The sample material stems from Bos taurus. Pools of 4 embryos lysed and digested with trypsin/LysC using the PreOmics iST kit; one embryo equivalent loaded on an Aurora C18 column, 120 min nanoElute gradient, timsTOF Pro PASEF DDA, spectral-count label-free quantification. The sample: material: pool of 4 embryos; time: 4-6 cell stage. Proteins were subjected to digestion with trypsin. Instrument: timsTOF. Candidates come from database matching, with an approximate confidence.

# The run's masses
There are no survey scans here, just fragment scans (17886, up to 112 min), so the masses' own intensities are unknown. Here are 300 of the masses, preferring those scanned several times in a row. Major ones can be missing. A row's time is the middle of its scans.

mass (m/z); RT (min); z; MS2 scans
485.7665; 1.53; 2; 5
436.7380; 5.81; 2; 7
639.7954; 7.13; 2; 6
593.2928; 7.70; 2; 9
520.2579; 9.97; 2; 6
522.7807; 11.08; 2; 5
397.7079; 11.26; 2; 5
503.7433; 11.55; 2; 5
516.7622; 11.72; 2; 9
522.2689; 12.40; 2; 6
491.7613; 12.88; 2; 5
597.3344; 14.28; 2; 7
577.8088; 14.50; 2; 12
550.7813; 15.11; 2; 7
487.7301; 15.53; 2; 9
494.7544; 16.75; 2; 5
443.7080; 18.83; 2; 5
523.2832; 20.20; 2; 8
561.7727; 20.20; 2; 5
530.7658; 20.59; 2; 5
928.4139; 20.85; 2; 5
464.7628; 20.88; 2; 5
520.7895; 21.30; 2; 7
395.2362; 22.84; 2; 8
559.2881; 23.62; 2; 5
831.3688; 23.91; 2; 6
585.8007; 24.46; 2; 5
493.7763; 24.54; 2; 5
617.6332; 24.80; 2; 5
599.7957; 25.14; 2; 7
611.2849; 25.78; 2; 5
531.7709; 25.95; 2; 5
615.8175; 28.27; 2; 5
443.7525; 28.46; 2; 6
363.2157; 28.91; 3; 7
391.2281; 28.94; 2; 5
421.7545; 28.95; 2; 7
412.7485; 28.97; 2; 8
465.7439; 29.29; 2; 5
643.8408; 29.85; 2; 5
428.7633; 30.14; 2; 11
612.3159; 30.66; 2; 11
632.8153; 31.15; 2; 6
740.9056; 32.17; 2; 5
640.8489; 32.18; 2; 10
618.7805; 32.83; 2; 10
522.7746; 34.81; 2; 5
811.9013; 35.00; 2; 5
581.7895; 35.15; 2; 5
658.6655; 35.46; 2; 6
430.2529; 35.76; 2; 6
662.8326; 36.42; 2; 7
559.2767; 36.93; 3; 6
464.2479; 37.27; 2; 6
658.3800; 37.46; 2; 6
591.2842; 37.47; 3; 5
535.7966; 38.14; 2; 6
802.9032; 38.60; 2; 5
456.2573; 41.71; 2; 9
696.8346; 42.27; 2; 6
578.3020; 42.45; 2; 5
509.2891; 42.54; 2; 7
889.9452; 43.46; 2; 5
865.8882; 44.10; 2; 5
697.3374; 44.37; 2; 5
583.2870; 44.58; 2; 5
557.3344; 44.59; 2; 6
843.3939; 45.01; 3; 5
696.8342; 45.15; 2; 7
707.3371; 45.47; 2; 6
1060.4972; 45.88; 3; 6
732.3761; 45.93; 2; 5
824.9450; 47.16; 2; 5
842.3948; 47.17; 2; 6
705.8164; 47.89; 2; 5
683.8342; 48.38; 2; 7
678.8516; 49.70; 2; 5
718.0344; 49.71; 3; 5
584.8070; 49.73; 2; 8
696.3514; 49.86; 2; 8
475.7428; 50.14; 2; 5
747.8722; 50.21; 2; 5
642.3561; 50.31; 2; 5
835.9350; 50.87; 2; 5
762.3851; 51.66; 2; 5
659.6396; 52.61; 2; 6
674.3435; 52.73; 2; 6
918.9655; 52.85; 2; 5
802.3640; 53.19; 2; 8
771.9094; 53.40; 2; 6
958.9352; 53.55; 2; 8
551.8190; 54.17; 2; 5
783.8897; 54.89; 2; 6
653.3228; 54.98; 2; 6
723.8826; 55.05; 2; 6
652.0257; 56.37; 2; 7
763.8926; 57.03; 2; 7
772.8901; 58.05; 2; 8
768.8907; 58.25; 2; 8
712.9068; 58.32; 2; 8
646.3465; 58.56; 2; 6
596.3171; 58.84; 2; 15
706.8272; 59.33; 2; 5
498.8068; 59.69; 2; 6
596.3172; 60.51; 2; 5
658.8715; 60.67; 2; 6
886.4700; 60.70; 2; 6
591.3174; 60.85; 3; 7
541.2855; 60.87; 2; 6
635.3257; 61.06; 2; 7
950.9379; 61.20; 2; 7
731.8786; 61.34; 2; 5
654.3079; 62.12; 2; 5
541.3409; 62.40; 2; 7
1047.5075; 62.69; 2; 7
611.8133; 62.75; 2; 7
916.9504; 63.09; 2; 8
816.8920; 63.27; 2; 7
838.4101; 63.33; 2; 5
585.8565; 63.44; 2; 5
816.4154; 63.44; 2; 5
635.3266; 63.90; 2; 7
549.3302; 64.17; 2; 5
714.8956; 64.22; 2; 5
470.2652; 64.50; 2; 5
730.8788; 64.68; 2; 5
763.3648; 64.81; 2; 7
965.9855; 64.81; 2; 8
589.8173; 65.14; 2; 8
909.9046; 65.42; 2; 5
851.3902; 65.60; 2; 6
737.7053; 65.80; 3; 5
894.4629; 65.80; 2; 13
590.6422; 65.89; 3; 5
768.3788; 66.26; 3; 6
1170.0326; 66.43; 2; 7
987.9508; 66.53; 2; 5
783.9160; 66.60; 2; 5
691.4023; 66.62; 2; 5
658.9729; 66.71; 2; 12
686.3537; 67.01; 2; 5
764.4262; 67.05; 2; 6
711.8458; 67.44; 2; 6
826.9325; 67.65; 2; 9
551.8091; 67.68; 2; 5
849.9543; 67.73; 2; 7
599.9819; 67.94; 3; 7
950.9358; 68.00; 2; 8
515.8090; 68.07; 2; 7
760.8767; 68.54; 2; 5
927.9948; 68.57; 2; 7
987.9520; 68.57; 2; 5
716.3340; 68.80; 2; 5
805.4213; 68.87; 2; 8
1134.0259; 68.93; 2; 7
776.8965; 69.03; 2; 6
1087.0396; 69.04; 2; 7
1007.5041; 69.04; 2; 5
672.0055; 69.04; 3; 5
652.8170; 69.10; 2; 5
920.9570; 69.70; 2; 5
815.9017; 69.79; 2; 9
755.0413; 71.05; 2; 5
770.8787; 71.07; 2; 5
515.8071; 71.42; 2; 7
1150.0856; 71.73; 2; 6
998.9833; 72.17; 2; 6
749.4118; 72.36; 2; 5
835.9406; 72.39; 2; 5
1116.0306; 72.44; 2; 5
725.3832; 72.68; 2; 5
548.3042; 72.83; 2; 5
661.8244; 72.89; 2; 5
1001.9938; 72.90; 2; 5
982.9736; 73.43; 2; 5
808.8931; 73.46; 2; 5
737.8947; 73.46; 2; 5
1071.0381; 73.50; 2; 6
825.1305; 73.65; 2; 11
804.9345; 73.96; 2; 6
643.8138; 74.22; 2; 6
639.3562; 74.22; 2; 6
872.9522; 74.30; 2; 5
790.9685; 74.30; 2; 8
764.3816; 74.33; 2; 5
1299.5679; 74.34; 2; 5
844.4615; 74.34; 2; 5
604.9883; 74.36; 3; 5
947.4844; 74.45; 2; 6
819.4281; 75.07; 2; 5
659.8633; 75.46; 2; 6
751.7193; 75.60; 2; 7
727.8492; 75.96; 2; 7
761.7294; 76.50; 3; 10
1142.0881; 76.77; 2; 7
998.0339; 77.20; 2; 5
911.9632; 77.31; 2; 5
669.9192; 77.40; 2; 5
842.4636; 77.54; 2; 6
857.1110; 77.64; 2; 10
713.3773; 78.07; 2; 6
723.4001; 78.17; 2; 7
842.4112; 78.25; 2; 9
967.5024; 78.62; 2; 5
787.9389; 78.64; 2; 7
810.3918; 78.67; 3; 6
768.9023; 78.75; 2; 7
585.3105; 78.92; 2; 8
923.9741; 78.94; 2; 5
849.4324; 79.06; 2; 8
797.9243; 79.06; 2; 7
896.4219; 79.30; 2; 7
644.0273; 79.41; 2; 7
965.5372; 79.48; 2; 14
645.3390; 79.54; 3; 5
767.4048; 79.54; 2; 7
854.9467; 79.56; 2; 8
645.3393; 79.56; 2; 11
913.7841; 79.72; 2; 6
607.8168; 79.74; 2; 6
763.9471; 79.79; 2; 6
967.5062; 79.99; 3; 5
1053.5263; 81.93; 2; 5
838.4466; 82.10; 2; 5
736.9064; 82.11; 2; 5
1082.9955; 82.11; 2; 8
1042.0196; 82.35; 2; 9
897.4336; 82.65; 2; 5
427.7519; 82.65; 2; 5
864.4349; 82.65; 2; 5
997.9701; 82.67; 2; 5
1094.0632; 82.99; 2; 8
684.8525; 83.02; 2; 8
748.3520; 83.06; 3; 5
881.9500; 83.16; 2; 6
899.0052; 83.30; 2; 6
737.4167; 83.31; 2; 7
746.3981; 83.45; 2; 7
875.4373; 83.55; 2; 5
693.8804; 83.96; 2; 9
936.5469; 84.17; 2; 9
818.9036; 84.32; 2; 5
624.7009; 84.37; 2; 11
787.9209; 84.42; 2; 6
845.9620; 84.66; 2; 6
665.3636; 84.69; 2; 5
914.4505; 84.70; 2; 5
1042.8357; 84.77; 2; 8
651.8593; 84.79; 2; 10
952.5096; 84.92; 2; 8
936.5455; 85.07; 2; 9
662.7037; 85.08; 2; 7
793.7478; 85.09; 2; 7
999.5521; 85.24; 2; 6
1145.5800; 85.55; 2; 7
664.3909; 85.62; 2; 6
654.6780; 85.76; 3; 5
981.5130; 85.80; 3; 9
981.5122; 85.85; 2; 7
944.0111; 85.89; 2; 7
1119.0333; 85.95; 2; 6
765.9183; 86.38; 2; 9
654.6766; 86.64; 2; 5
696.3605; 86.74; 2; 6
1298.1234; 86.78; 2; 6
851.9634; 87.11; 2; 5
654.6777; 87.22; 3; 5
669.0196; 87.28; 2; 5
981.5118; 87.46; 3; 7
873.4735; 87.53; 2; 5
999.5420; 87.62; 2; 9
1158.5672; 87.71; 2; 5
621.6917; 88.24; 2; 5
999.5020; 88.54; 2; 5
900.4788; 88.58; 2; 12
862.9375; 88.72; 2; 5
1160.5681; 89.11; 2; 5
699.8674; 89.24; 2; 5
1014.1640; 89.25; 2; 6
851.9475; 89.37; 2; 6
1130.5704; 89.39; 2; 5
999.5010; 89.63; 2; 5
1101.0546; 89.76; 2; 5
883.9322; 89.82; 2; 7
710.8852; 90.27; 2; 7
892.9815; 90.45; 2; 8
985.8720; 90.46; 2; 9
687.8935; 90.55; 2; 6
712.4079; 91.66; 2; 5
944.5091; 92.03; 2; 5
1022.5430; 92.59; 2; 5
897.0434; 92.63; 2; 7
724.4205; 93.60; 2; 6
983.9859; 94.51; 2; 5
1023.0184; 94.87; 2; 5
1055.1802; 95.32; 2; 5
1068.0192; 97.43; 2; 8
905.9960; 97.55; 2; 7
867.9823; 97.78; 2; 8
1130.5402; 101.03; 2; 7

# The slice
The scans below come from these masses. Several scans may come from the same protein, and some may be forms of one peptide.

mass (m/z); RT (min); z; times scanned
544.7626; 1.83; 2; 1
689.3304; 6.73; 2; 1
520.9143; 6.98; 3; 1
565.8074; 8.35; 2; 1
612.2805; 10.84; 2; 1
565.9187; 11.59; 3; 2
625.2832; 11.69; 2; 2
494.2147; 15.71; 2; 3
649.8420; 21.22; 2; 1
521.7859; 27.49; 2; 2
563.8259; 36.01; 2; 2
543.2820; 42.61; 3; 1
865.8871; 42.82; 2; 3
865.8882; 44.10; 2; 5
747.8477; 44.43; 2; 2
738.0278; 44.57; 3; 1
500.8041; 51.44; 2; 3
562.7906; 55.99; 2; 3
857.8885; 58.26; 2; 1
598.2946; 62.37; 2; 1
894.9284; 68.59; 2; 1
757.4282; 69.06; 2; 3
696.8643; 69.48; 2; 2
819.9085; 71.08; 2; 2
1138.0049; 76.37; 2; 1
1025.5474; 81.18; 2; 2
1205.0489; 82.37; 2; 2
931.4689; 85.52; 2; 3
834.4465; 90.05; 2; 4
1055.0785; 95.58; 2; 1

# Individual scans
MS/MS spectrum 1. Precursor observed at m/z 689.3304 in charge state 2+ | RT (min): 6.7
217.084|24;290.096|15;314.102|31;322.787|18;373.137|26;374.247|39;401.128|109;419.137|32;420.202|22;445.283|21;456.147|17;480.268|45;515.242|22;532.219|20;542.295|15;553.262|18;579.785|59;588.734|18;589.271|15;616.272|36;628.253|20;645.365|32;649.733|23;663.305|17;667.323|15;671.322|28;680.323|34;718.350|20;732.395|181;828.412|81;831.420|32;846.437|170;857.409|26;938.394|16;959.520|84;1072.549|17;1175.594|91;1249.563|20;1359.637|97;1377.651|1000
Fragment matches: 374.25 -> y_3, 445.28 -> y_4, 645.37 -> y_6, 732.40 -> y_7, 846.44 -> y_8, 959.52 -> y_9, 480.27 -> y_9++, 1175.59 -> y_11, 290.10 -> b_3, 419.14 -> b_4, 532.22 -> b_5, 616.27 -> b_12++, 828.41 -> y_8-H2O, 579.79 -> y_11-NH3++, 401.13 -> b_4-H2O, 628.25 -> b_6-H2O, 680.32 -> precursor-H2O++, 1377.65 -> precursor
Likeliest peptide: SDSELNSEAAARK
Reliability: very strong, 99%
Other possibilities: none found

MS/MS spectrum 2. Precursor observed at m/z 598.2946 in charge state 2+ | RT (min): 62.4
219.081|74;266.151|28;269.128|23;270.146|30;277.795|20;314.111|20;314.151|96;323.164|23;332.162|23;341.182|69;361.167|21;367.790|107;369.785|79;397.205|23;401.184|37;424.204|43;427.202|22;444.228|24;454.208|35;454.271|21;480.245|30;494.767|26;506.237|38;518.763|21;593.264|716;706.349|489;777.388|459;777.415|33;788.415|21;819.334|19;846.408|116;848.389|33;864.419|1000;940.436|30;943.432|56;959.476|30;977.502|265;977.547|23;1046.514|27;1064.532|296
Fragment matches: 506.24 -> y_4, 593.26 -> y_5, 706.35 -> y_6, 777.39 -> y_7, 864.42 -> y_8, 977.50 -> y_9, 1064.53 -> y_10, 219.08 -> b_2, 332.16 -> b_3, 846.41 -> y_8-H2O, 424.20 -> y_8-NH3++, 480.25 -> y_9-H2O++, 1046.51 -> y_10-H2O, 314.15 -> b_3-H2O, 401.18 -> b_4-H2O
Likeliest peptide: MSLSALSEMAR
Reliability: very strong, 99%
Other possibilities: none found

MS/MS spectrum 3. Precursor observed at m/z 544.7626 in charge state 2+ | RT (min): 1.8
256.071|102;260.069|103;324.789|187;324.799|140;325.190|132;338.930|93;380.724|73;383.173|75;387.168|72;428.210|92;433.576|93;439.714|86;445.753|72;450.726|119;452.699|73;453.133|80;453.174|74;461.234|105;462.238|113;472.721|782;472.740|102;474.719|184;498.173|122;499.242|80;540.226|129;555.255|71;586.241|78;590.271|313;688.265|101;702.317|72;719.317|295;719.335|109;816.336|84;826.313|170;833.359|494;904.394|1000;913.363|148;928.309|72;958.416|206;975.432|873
Fragment matches: 461.23 -> y_4, 590.27 -> y_5, 719.32 -> y_6, 833.36 -> y_7, 904.39 -> y_8, 452.70 -> y_8++, 975.43 -> y_9, 499.24 -> b_5, 816.34 -> y_7-NH3, 958.42 -> y_9-NH3
Likeliest peptide: IAANEEAQDK
Reliability: very strong, 99%
Other possibilities: none found

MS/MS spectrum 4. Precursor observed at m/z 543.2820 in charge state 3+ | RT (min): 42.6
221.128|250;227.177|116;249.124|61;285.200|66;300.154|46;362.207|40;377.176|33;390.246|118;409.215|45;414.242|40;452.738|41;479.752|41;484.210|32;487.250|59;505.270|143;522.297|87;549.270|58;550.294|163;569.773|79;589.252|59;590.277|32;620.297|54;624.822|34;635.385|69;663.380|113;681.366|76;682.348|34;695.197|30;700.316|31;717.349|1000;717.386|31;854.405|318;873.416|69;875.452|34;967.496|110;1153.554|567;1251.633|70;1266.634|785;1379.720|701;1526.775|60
Fragment matches: 390.25 -> y_3, 505.27 -> y_4, 620.30 -> y_5, 717.35 -> y_6, 854.41 -> y_7, 967.50 -> y_8, 1153.55 -> y_10, 1266.63 -> y_11, 1379.72 -> y_12, 1526.78 -> y_13, 249.12 -> b_2, 362.21 -> b_3, 700.32 -> y_6-NH3, 624.82 -> y_11-H2O++, 681.37 -> y_12-H2O++, 221.13 -> a_2, 300.15 -> int. IGE, 484.21 -> int. PDDR
Likeliest peptide: TFIIGELHPDDRSK
Reliability: very strong, 99%
Other possibilities: none found

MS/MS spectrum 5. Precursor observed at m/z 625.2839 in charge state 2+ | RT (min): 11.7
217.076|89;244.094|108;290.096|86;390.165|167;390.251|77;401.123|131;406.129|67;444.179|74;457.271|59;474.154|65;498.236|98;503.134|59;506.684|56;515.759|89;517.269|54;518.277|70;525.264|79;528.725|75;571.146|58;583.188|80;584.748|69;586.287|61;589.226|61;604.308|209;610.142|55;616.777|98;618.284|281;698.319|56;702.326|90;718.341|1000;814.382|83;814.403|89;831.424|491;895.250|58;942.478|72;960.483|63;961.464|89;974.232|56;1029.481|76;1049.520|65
Compared with scan 1, this peptide measures about 128.09 Da lighter. Recurring here: that scan's b_3. Moved by the same mass: scan 1's y_6 to 517.27 (y_5 here), y_7 to 604.31 (y_6 here), y_8 to 718.34 (y_7 here), y_9 to 831.42 (y_8 here).
Fragment matches: 517.27 -> y_5, 604.31 -> y_6, 718.34 -> y_7, 831.42 -> y_8, 290.10 -> b_3, 586.29 -> y_6-H2O, 814.40 -> y_8-NH3, 1029.48 -> y_10-H2O, 401.12 -> b_4-H2O, 616.78 -> precursor-NH3++
Likeliest peptide: SDSELNSEAAAR
Reliability: strong, 90%
Other possibilities: none found

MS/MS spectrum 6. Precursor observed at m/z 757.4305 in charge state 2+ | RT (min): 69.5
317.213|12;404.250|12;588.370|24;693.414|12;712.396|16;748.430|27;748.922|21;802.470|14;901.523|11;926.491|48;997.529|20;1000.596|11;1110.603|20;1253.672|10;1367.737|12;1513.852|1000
Fragment matches: 317.21 -> y_3, 404.25 -> y_4, 588.37 -> y_6, 802.47 -> y_8, 901.52 -> y_9, 1000.60 -> y_10, 712.40 -> b_6, 926.49 -> b_8, 997.53 -> b_9, 1110.60 -> b_10, 1367.74 -> b_13, 748.43 -> precursor-H2O++, 748.92 -> precursor-NH3++, 1513.85 -> precursor
Likeliest peptide: EVERVVVDALSGLK
Reliability: very strong, 99%
Other possibilities: none found

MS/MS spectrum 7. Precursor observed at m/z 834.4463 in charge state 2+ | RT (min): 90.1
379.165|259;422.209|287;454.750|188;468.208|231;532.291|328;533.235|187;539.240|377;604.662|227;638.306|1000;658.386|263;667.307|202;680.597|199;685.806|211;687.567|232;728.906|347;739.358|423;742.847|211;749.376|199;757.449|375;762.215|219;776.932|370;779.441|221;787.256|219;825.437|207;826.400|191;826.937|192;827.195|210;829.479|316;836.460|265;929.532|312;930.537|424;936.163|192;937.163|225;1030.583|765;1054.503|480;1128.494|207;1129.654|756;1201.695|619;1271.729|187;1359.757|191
Fragment matches: 658.39 -> y_5, 757.45 -> y_6, 929.53 -> y_8, 1030.58 -> y_9, 1129.65 -> y_10, 1271.73 -> y_12, 776.93 -> y_15++, 468.21 -> b_5, 539.24 -> b_6, 638.31 -> b_7, 739.36 -> b_8, 379.17 -> b_4-H2O, 825.44 -> precursor-H2O++
Likeliest peptide: DPPSAAVTTAVQELLR
Reliability: very strong, 99%
Other possibilities: none found

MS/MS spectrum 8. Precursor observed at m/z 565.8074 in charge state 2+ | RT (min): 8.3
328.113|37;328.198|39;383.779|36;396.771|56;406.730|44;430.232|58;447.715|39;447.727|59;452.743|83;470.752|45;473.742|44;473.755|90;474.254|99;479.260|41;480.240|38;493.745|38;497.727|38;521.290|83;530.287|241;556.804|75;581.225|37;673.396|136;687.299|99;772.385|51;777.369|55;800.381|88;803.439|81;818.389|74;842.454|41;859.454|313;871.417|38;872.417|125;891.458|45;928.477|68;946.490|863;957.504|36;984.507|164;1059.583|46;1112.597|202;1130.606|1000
Fragment matches: 673.40 -> y_6, 859.45 -> y_8, 430.23 -> y_8++, 946.49 -> y_9, 473.76 -> y_9++, 1059.58 -> y_10, 530.29 -> y_10++, 800.38 -> b_8, 871.42 -> b_9, 984.51 -> b_10, 328.20 -> y_6-H2O++, 928.48 -> y_9-H2O, 521.29 -> y_10-H2O++, 772.39 -> a_8, 556.80 -> precursor-H2O++, 1130.61 -> precursor, 474.25 -> y_9++ M+1
Likeliest peptide: ALSGEERGALK
Reliability: very strong, 99%
Other possibilities: none found

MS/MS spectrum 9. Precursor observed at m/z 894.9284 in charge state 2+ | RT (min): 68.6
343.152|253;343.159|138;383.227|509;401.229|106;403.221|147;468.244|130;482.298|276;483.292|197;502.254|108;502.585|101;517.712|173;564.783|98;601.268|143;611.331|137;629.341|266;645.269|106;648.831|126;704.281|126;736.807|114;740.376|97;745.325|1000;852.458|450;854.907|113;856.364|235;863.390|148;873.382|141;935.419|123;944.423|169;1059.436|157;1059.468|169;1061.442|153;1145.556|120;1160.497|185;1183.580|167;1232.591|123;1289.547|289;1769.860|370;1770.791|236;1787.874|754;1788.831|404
Fragment matches: 601.27 -> y_4, 745.33 -> y_6, 873.38 -> y_7, 944.42 -> y_8, 1059.44 -> y_9, 1160.50 -> y_10, 1289.55 -> y_11, 645.27 -> y_11++, 401.23 -> b_4, 629.34 -> b_6, 856.36 -> y_7-NH3, 736.81 -> y_13-NH3++, 383.23 -> b_4-H2O, 482.30 -> b_5-H2O, 611.33 -> b_6-H2O, 1788.83 -> precursor
Likeliest peptide: SLVTVETDAQGSFC(+57.02)FK
Reliability: strong, 90%
Other possibilities: none found

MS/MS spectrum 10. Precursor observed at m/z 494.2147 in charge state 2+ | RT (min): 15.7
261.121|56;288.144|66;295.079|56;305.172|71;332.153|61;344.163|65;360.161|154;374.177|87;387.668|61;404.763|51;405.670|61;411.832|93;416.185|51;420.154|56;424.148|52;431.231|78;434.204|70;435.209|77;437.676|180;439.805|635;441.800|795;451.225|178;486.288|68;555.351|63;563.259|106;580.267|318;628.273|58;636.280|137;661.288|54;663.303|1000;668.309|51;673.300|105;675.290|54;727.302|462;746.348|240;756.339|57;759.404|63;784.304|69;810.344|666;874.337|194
Fragment matches: 451.23 -> y_3, 580.27 -> y_4, 727.30 -> y_5, 874.34 -> y_6, 437.68 -> y_6++, 261.12 -> b_2, 434.20 -> y_3-NH3, 663.30 -> y_5-CH4SO, 810.34 -> y_6-CH4SO, 405.67 -> y_6-CH4SO++, 344.16 -> b_3-CH4SO, 424.15 -> int. M(+15.99)EF
Likeliest peptide: IM(+15.99)M(+15.99)EFER
Reliability: very strong, 99%
Other possibilities: none found

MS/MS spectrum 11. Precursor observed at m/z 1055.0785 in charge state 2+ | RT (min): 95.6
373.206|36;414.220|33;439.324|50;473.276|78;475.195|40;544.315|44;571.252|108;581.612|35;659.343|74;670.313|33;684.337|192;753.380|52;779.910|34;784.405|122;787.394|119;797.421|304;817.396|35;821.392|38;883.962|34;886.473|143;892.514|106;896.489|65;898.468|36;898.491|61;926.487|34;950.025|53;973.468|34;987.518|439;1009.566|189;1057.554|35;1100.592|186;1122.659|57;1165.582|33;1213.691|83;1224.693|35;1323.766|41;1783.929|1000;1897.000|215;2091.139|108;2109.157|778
Fragment matches: 473.28 -> y_4, 544.32 -> y_5, 659.34 -> y_6, 787.39 -> y_7, 886.47 -> y_8, 987.52 -> y_9, 1100.59 -> y_10, 1213.69 -> y_11, 1783.93 -> y_16, 1897.00 -> y_17, 896.49 -> b_8, 1009.57 -> b_9, 1122.66 -> b_10, 883.96 -> y_16-NH3++, 2109.16 -> precursor, 571.25 -> int. PEC(+57.02)AL, 684.34 -> int. PEC(+57.02)ALL
Likeliest peptide: VLLPEC(+57.02)ALLLTVQDAGLQR
Reliability: very strong, 99%
Other possibilities: none found

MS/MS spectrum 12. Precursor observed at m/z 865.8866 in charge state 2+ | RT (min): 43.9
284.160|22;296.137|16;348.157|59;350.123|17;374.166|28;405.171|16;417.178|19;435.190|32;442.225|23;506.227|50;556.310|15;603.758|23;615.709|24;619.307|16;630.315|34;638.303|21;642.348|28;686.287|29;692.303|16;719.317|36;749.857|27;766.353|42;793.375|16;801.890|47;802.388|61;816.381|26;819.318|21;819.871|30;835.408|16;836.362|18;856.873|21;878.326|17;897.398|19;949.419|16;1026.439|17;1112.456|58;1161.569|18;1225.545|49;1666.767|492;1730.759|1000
Fragment matches: 1112.46 -> y_9, 1225.55 -> y_10, 692.30 -> y_12++, 348.16 -> b_3, 435.19 -> b_4, 506.23 -> b_5, 619.31 -> b_6, 719.32 -> b_13++, 405.17 -> y_3-H2O, 630.32 -> y_5-CH4SO, 284.16 -> b_3-CH4SO, 417.18 -> b_4-H2O, 442.23 -> b_5-CH4SO, 856.87 -> precursor-H2O++, 1730.76 -> precursor
Likeliest peptide: M(+15.99)SLSALSEMARDEM(+15.99)K
Reliability: moderate, 75%
Other possibilities: M(+15.99)SLSALSEM(+15.99)ARDEMK - very weak, 15%
The fragments leave the site open.

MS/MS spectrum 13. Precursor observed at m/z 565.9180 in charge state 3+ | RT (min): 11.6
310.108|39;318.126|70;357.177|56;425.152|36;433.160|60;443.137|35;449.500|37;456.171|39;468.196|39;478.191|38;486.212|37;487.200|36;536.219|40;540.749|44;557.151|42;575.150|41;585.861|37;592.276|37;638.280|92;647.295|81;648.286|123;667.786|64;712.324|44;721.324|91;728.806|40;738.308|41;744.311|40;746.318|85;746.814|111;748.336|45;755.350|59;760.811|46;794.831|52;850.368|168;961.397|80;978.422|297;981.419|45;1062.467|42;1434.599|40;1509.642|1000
Fragment matches: 592.28 -> y_4, 721.32 -> y_5, 850.37 -> y_6, 978.42 -> y_7, 647.30 -> y_10++, 1509.64 -> y_12, 961.40 -> y_7-NH3, 638.28 -> y_10-H2O++, 746.32 -> y_12-H2O++, 746.81 -> y_12-NH3++, 486.21 -> b_5-H2O, 318.13 -> int. SET, 357.18 -> int. VQE
Likeliest peptide: SVSETDVQEEC(+57.02)REK
Reliability: strong, 90%
Other possibilities: none found

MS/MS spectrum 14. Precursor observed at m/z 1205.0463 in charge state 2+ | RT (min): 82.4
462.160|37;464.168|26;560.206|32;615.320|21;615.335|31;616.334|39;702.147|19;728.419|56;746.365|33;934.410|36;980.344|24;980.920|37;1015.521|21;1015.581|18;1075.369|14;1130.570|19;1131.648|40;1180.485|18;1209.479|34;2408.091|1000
Fragment matches: 615.34 -> y_5, 728.42 -> y_6, 1015.58 -> y_9, 462.16 -> b_5
Likeliest peptide: GM(+15.99)AADPEEYDLADLSSLPEIEK
Reliability: weak, 60%
Other possibilities: none found

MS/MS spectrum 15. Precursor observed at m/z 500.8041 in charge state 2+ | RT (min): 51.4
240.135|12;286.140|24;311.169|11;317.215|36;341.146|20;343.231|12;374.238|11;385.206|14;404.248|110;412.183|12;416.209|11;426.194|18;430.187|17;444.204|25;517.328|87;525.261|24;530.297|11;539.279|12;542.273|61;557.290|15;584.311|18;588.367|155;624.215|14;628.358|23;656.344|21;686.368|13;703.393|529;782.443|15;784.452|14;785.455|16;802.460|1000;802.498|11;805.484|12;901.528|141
Compared with scan 6, the neutral mass is about 513.25 Da lighter. Shared peaks include that scan's y_3, y_4, y_6, y_8 and y_9.
Fragment matches: 317.22 -> y_3, 404.25 -> y_4, 517.33 -> y_5, 588.37 -> y_6, 703.39 -> y_7, 802.46 -> y_8, 901.53 -> y_9, 686.37 -> y_7-NH3, 784.45 -> y_8-H2O, 286.14 -> int. VDA, 385.21 -> int. VVDA
Likeliest peptide: VVVDALSGLK
Reliability: very strong, 99%
Other possibilities: none found

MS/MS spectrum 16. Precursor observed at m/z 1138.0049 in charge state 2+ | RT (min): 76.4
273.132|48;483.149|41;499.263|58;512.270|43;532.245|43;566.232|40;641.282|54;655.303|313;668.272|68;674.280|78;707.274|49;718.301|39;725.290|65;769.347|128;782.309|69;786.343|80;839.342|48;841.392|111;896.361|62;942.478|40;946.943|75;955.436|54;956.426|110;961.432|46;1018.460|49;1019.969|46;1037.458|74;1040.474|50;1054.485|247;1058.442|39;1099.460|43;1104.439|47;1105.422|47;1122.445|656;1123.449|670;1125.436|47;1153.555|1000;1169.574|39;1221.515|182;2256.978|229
Fragment matches: 668.27 -> y_6, 725.29 -> y_7, 782.31 -> y_8, 839.34 -> y_9, 896.36 -> y_10, 1122.45 -> y_12, 1221.52 -> y_13, 655.30 -> b_6, 769.35 -> b_7, 955.44 -> b_8, 1054.49 -> b_9, 1153.56 -> b_10, 483.15 -> y_4-NH3, 1104.44 -> y_12-H2O, 1105.42 -> y_12-NH3, 1037.46 -> b_9-NH3, 499.26 -> int. NWVV, 1123.45 -> y_12 M+1
Likeliest peptide: DPSQNINWVVPEGGGGPAYNGM(+15.99)
Reliability: strong, 90%
Other possibilities: none found

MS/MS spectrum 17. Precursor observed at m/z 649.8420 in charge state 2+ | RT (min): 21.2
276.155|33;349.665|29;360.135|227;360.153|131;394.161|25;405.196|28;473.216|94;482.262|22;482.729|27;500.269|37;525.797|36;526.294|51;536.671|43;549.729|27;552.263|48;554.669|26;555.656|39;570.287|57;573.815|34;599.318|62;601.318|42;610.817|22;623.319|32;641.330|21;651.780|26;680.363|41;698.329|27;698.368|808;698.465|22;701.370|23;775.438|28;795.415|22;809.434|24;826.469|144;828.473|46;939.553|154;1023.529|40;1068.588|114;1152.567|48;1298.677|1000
Fragment matches: 276.16 -> y_2, 405.20 -> y_3, 826.47 -> y_7, 939.55 -> y_8, 1068.59 -> y_9, 599.32 -> y_10++, 360.14 -> b_3, 473.22 -> b_4, 601.32 -> b_5, 698.37 -> b_6, 795.42 -> b_7, 1023.53 -> b_9, 1152.57 -> b_10, 809.43 -> y_7-NH3, 525.80 -> y_9-H2O++, 526.29 -> y_9-NH3++, 680.36 -> b_6-H2O, 641.33 -> precursor-NH3++, 1298.68 -> precursor, 500.27 -> int. EELK, 552.26 -> int. PPVEE
Likeliest peptide: TEELKPPVEEK
Reliability: very strong, 99%
Other possibilities: none found

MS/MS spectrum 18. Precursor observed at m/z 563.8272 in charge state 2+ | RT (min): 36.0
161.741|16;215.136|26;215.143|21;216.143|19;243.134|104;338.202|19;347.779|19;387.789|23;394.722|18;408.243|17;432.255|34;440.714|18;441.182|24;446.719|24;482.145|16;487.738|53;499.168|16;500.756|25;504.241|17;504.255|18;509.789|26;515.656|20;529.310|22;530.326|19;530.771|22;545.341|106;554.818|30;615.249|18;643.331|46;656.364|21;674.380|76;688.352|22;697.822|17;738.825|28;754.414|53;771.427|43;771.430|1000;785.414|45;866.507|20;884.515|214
Fragment matches: 432.26 -> y_3, 545.34 -> y_4, 674.38 -> y_5, 771.43 -> y_6, 884.52 -> y_7, 243.13 -> b_2, 656.36 -> y_5-H2O, 754.41 -> y_6-NH3, 866.51 -> y_7-H2O, 338.20 -> b_3-H2O, 215.14 -> a_2, 554.82 -> precursor-H2O++
Likeliest peptide: ELLPEIREK
Reliability: very strong, 99%
Other possibilities: none found

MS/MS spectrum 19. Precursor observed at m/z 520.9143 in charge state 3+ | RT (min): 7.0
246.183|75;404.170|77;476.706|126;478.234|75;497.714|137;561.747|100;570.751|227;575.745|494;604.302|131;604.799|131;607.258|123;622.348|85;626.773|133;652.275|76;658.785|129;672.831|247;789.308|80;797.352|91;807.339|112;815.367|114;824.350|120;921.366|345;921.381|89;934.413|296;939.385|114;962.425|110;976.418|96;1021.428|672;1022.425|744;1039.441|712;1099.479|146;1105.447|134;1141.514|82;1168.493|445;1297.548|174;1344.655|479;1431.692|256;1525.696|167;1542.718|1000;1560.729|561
Fragment matches: 246.18 -> y_2, 622.35 -> y_5, 604.30 -> y_10++, 1344.66 -> y_11, 672.83 -> y_11++, 1431.69 -> y_12, 939.39 -> b_8, 1168.49 -> b_10, 607.26 -> b_5-H2O, 807.34 -> b_7-H2O, 404.17 -> b_7-H2O++, 921.38 -> b_8-H2O, 1022.43 -> b_9-H2O, 575.75 -> b_10-H2O++, 1297.55 -> b_11-H2O, 1560.73 -> precursor, 604.80 -> y_10++ M+1
Likeliest peptide: ESHDRAENTQFVK
Reliability: very strong, 99%
Other possibilities: none found

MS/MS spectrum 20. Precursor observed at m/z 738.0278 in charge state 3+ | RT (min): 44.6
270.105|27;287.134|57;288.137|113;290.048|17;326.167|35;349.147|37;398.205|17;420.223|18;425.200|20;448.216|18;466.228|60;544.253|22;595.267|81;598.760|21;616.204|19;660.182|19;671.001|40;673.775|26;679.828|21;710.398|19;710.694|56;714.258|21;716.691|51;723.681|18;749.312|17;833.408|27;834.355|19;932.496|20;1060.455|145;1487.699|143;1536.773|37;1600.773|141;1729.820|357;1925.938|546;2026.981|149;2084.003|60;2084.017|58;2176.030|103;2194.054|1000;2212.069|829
Fragment matches: 749.31 -> y_7, 1060.46 -> y_10, 679.83 -> y_13++, 1487.70 -> y_14, 1600.77 -> y_15, 1729.82 -> y_16, 1925.94 -> y_18, 2026.98 -> y_19, 2084.02 -> y_20, 287.13 -> b_3, 1536.77 -> y_15-CH4SO, 270.11 -> b_3-NH3, 466.23 -> b_5-NH3, 595.27 -> b_6-NH3, 716.69 -> precursor-CH4SO+++, 2212.07 -> precursor, 326.17 -> int. PVE
Likeliest peptide: QGTPVEIEAVKPVDM(+15.99)GGDEPK
Reliability: strong, 90%
Other possibilities: none found

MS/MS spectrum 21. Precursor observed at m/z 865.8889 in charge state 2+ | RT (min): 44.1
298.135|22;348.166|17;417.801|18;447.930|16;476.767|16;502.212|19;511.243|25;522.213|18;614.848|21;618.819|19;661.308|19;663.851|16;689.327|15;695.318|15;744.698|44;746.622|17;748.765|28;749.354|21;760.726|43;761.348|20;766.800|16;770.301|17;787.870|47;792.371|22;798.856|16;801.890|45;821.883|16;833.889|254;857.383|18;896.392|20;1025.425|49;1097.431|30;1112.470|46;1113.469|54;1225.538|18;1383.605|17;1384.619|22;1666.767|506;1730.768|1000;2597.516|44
Fragment matches: 522.21 -> y_4, 749.35 -> y_6, 896.39 -> y_7, 1025.43 -> y_8, 1112.47 -> y_9, 1225.54 -> y_10, 1383.61 -> y_12, 792.37 -> y_14++, 661.31 -> y_5-NH3, 857.38 -> precursor-NH3++, 1113.47 -> y_9 M+1, 1384.62 -> y_12 M+1
Likeliest peptide: M(+15.99)SLSALSEM(+15.99)ARDEMK
Reliability: strong, 90%
Other possibilities: none found

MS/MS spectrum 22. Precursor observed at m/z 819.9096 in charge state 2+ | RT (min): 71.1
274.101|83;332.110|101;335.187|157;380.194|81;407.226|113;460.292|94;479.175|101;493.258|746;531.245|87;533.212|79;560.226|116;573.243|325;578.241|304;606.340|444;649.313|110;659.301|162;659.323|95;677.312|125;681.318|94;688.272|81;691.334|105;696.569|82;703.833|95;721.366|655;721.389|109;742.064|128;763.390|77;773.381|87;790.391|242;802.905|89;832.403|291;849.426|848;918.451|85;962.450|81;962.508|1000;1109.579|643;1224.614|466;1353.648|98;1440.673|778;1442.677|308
Fragment matches: 335.19 -> y_3, 493.26 -> y_5, 606.34 -> y_6, 721.37 -> y_7, 849.43 -> y_8, 962.51 -> y_9, 1109.58 -> y_10, 1224.61 -> y_11, 1353.65 -> y_12, 1440.67 -> y_13, 677.31 -> b_6, 790.39 -> b_7, 918.45 -> b_8, 832.40 -> y_8-NH3, 659.30 -> b_6-H2O, 649.31 -> a_6, 479.18 -> int. SEDF
Likeliest peptide: VVSEDFLQDISASTK
Reliability: very strong, 99%
Other possibilities: none found

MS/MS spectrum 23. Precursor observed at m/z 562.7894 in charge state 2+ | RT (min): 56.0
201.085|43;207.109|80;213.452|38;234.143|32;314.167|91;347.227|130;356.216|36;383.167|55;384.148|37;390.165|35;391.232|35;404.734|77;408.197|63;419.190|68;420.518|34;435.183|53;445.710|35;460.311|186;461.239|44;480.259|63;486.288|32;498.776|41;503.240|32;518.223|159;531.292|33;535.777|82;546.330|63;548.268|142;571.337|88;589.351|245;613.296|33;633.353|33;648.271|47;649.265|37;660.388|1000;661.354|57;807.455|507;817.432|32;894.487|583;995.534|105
Fragment matches: 234.14 -> y_2, 347.23 -> y_3, 460.31 -> y_4, 589.35 -> y_5, 660.39 -> y_6, 807.46 -> y_7, 894.49 -> y_8, 995.53 -> y_9, 571.34 -> y_5-H2O, 518.22 -> b_5-H2O, 201.09 -> int. AE, 314.17 -> int. AEL, 356.22 -> int. ELI, 435.18 -> int. SFAE, 461.24 -> int. FAEL
Likeliest peptide: ETSFAELISK
Reliability: very strong, 99%
Other possibilities: none found

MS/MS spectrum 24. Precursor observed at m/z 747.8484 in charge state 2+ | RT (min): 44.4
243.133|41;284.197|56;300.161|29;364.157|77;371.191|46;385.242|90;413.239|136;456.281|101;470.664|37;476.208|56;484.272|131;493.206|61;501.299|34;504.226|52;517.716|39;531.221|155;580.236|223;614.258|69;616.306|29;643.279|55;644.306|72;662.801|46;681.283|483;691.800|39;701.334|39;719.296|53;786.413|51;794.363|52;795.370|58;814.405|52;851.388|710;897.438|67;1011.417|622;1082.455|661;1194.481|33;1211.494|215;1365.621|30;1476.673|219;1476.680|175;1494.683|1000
Fragment matches: 364.16 -> y_3, 493.21 -> y_4, 580.24 -> y_5, 681.28 -> y_6, 794.36 -> y_7, 851.39 -> y_8, 1011.42 -> y_9, 1082.46 -> y_10, 1211.49 -> y_11, 662.80 -> y_12++, 284.20 -> b_3, 413.24 -> b_4, 484.27 -> b_5, 644.31 -> b_6, 701.33 -> b_7, 814.41 -> b_8, 1194.48 -> y_11-NH3, 897.44 -> b_9-H2O, 385.24 -> a_4, 456.28 -> a_5, 616.31 -> a_6, 786.41 -> a_8, 1494.68 -> precursor, 243.13 -> int. LE, 371.19 -> int. GLEA
Likeliest peptide: LGLEAC(+57.02)GLTSEGC(+57.02)K
Reliability: very strong, 99%
Other possibilities: none found

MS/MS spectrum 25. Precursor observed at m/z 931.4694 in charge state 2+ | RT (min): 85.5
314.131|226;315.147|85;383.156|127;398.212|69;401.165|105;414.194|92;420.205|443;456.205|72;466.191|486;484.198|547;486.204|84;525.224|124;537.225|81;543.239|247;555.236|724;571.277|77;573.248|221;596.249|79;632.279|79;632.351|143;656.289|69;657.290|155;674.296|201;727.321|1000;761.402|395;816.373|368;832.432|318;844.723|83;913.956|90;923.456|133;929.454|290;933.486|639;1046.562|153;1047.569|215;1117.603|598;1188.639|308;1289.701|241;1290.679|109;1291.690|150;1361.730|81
Fragment matches: 420.21 -> y_4, 632.35 -> y_6, 761.40 -> y_7, 832.43 -> y_8, 933.49 -> y_9, 1046.56 -> y_10, 1117.60 -> y_11, 1188.64 -> y_12, 1289.70 -> y_13, 314.13 -> b_3, 401.17 -> b_4, 573.25 -> b_6, 674.30 -> b_7, 816.37 -> b_9, 929.45 -> b_10, 383.16 -> b_4-H2O, 484.20 -> b_5-H2O, 555.24 -> b_6-H2O, 656.29 -> b_7-H2O, 727.32 -> b_8-H2O
Likeliest peptide: (+42.01)-AAESTATAAITAELVSADK
Reliability: very strong, 99%
Other possibilities: none found

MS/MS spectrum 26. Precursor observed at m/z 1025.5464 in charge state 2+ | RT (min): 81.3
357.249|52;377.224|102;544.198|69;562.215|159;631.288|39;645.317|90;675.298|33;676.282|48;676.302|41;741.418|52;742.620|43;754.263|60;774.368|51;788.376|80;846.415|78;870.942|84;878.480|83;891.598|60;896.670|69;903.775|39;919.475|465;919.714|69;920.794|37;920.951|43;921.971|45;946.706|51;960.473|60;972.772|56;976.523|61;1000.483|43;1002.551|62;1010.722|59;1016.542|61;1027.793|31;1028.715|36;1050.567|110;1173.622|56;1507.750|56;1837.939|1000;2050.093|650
Fragment matches: 357.25 -> y_3, 741.42 -> y_6, 878.48 -> y_7, 1050.57 -> y_9, 870.94 -> y_15++, 1837.94 -> y_16, 919.48 -> y_16++, 645.32 -> b_6, 774.37 -> b_7, 1507.75 -> b_14, 1016.54 -> precursor-H2O++, 2050.09 -> precursor, 675.30 -> int. PGDYEI
Likeliest peptide: VLPGDYEILATHPTWPLK
Reliability: very strong, 99%
Other possibilities: none found

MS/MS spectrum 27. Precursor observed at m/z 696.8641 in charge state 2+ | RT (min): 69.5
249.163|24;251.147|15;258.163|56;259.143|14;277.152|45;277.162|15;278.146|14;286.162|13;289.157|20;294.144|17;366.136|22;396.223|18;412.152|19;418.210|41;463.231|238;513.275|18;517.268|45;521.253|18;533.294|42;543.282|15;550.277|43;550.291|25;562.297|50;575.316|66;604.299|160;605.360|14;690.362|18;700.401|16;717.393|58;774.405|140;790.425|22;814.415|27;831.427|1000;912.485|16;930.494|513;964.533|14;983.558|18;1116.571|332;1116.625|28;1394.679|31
Fragment matches: 289.16 -> y_2, 517.27 -> y_4, 604.30 -> y_5, 717.39 -> y_6, 774.41 -> y_7, 831.43 -> y_8, 930.49 -> y_9, 1116.57 -> y_10, 277.15 -> b_2, 463.23 -> b_3, 562.30 -> b_4, 912.49 -> y_9-H2O, 550.28 -> y_10-NH3++, 259.14 -> b_2-H2O, 249.16 -> a_2
Likeliest peptide: YLWVGGLSVENR
Reliability: very strong, 99%
Other possibilities: none found

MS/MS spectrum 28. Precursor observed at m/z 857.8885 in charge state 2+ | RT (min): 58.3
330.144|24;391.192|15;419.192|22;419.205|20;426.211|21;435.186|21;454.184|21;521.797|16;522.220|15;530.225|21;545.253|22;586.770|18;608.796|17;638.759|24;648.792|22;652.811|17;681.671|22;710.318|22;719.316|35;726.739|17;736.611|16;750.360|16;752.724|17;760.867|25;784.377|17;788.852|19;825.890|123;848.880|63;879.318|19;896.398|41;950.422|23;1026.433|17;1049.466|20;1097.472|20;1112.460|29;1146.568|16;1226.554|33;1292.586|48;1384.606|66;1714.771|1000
Fragment matches: 1112.46 -> y_9, 648.79 -> y_11++, 419.19 -> b_4, 950.42 -> b_9, 1292.59 -> b_12, 825.89 -> precursor-CH4SO++, 848.88 -> precursor-H2O++, 1714.77 -> precursor
Likeliest peptide: MSLSALSEMARDEM(+15.99)K
Reliability: moderate, 70%
Other possibilities: MSLSALSEM(+15.99)ARDEMK - very weak, 20%
The fragments leave the site open.

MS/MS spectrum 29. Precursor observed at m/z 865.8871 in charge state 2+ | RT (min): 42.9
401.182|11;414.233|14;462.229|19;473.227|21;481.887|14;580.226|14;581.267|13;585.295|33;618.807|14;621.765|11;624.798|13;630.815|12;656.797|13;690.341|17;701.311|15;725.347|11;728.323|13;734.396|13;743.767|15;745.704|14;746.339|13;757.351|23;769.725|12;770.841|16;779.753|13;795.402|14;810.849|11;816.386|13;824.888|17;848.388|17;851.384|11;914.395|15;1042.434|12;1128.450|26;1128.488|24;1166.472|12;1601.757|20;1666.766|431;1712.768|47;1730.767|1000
Fragment matches: 1128.45 -> y_9, 656.80 -> y_11++, 690.34 -> b_7, 848.39 -> y_7-CH4SO, 624.80 -> y_11-CH4SO++, 401.18 -> b_4-H2O, 585.30 -> b_6-H2O, 1730.77 -> precursor
Likeliest peptide: MSLSALSEM(+15.99)ARDEM(+15.99)K
Reliability: weak, 60%
Other possibilities: none found

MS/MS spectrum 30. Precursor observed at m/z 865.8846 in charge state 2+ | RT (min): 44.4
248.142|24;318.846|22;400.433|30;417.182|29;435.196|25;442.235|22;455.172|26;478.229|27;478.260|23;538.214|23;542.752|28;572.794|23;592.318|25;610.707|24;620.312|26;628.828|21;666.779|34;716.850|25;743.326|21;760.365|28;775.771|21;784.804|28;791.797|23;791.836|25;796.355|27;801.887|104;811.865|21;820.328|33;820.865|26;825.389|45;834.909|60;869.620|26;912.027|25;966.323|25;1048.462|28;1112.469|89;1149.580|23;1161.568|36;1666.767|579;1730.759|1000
Fragment matches: 538.21 -> y_4, 1112.47 -> y_9, 435.20 -> b_4, 417.18 -> b_4-H2O
Likeliest peptide: M(+15.99)SLSALSEMARDEM(+15.99)K
Reliability: weak, 40%
Other possibilities: M(+15.99)SLSALSEM(+15.99)ARDEMK - very weak, 20%
The fragments leave the site open.

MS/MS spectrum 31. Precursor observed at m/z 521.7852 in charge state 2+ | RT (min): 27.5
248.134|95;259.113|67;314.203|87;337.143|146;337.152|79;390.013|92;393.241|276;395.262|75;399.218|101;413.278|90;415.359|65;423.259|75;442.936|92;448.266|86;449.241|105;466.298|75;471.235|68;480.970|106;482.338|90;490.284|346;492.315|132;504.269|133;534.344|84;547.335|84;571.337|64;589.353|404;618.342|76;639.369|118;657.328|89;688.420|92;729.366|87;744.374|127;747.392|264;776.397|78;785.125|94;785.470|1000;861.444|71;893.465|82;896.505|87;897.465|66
Fragment matches: 490.28 -> y_4, 589.35 -> y_5, 688.42 -> y_6, 785.47 -> y_7, 393.24 -> y_7++, 571.34 -> y_5-H2O, 896.51 -> y_8-NH3, 448.27 -> y_8-H2O++, 337.15 -> b_3-H2O, 314.20 -> int. VTL, 639.37 -> int. PVVTLE
Likeliest peptide: EQPVVTLEK
Reliability: strong, 90%
Other possibilities: none found

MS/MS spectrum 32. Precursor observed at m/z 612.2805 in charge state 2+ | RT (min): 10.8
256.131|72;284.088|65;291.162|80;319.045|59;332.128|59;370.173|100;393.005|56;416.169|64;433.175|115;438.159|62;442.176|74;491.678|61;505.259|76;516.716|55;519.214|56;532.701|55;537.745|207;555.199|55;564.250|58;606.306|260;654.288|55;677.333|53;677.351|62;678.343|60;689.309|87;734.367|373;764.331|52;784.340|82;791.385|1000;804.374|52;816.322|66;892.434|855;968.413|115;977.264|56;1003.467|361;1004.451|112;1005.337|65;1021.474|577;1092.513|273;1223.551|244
Fragment matches: 291.16 -> y_3, 505.26 -> y_5, 606.31 -> y_6, 677.35 -> y_7, 734.37 -> y_8, 791.39 -> y_9, 892.43 -> y_10, 1021.47 -> y_11, 1092.51 -> y_12, 332.13 -> b_3, 433.18 -> b_4, 1003.47 -> y_11-H2O, 1004.45 -> y_11-NH3, 816.32 -> b_9-H2O, 1223.55 -> precursor
Likeliest peptide: MAETGGATDVSGK
Reliability: very strong, 99%
Other possibilities: none found

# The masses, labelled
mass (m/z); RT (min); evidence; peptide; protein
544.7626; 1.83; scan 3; IAANEEAQDK; NASP
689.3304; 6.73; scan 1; SDSELNSEAAARK; CYBRD1
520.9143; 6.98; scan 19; ESHDRAENTQFVK; HMOX2
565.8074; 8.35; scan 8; ALSGEERGALK; NLRP5
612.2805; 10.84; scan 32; MAETGGATDVSGK; a variant or close relative of PARP1
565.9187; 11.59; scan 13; SVSETDVQEEC(+57.02)REK; NASP
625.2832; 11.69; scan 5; SDSELNSEAAAR; CYBRD1
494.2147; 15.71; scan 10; IM(+15.99)M(+15.99)EFER; CHMP2A
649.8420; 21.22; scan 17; TEELKPPVEEK; G3BP2
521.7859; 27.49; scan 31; EQPVVTLEK; NASP
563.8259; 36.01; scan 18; ELLPEIREK; NASP
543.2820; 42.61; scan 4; TFIIGELHPDDRSK; CYB5A
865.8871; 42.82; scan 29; MSLSALSEM(+15.99)ARDEM(+15.99)K (uncertain); NLRP5, if the peptide is right
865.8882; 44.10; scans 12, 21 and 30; M(+15.99)SLSALSEM(+15.99)ARDEMK; NLRP5
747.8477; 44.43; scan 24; LGLEAC(+57.02)GLTSEGC(+57.02)K; NLRP5
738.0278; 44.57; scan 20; QGTPVEIEAVKPVDM(+15.99)GGDEPK; NASP
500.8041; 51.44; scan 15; VVVDALSGLK; CKMT1
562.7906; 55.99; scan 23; ETSFAELISK; NLRP5
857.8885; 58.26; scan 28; MSLSALSEMARDEM(+15.99)K (site uncertain); NLRP5
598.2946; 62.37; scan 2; MSLSALSEMAR; NLRP5
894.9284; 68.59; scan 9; SLVTVETDAQGSFC(+57.02)FK; Uncharacterized protein (F1MF76)
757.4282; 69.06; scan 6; EVERVVVDALSGLK; CKMT1
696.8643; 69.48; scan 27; YLWVGGLSVENR; NLRP5
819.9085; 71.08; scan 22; VVSEDFLQDISASTK; PARP1
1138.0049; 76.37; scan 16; DPSQNINWVVPEGGGGPAYNGM(+15.99); ETFDH
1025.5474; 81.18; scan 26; VLPGDYEILATHPTWPLK; Uncharacterized protein (F1MF76)
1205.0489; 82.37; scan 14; GM(+15.99)AADPEEYDLADLSSLPEIEK (uncertain); POR, if the peptide is right
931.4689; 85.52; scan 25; (+42.01)-AAESTATAAITAELVSADK; NASP
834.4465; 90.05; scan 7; DPPSAAVTTAVQELLR; SKIC2
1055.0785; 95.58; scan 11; VLLPEC(+57.02)ALLLTVQDAGLQR; NLRP5

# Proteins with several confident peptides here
- Scans 1 and 5: 2 peptides of Plasma membrane ascorbate-dependent reductase CYBRD1 (CYBRD1, F1MLZ1). These scans cover residues 259-271 of its 285 residues.
- Scans 2, 8, 11, 12, 21, 23, 24, 27 and 28: 7 peptides of NACHT, LRR and PYD domains-containing protein 5 (NLRP5, Q647I9). These scans cover residues 82-96, 229-238, 299-317, 327-338, 420-430 and 997-1010 of its 1098 residues. Scans 29 and 30 may belong here too.
- Scans 3, 13, 18, 20, 25 and 31: 6 peptides of Nuclear autoantigenic sperm protein (NASP, Q2T9P4). These scans cover residues 2-20, 244-257, 277-306, 447-456 and 633-641 of its 777 residues.
- Scans 6 and 15: 2 peptides of Creatine kinase U-type, mitochondrial (CKMT1, Q9TTK8). These scans cover residues 186-199 of its 416 residues.
- Scans 9 and 26: 2 peptides of Uncharacterized protein (LOC515570, F1MF76). These scans cover residues 176-193 and 441-456 of its 1222 residues.
- Scans 22 and 32: 2 peptides of Poly [ADP-ribose] polymerase 1 (PARP1, P18493) or of its close relatives.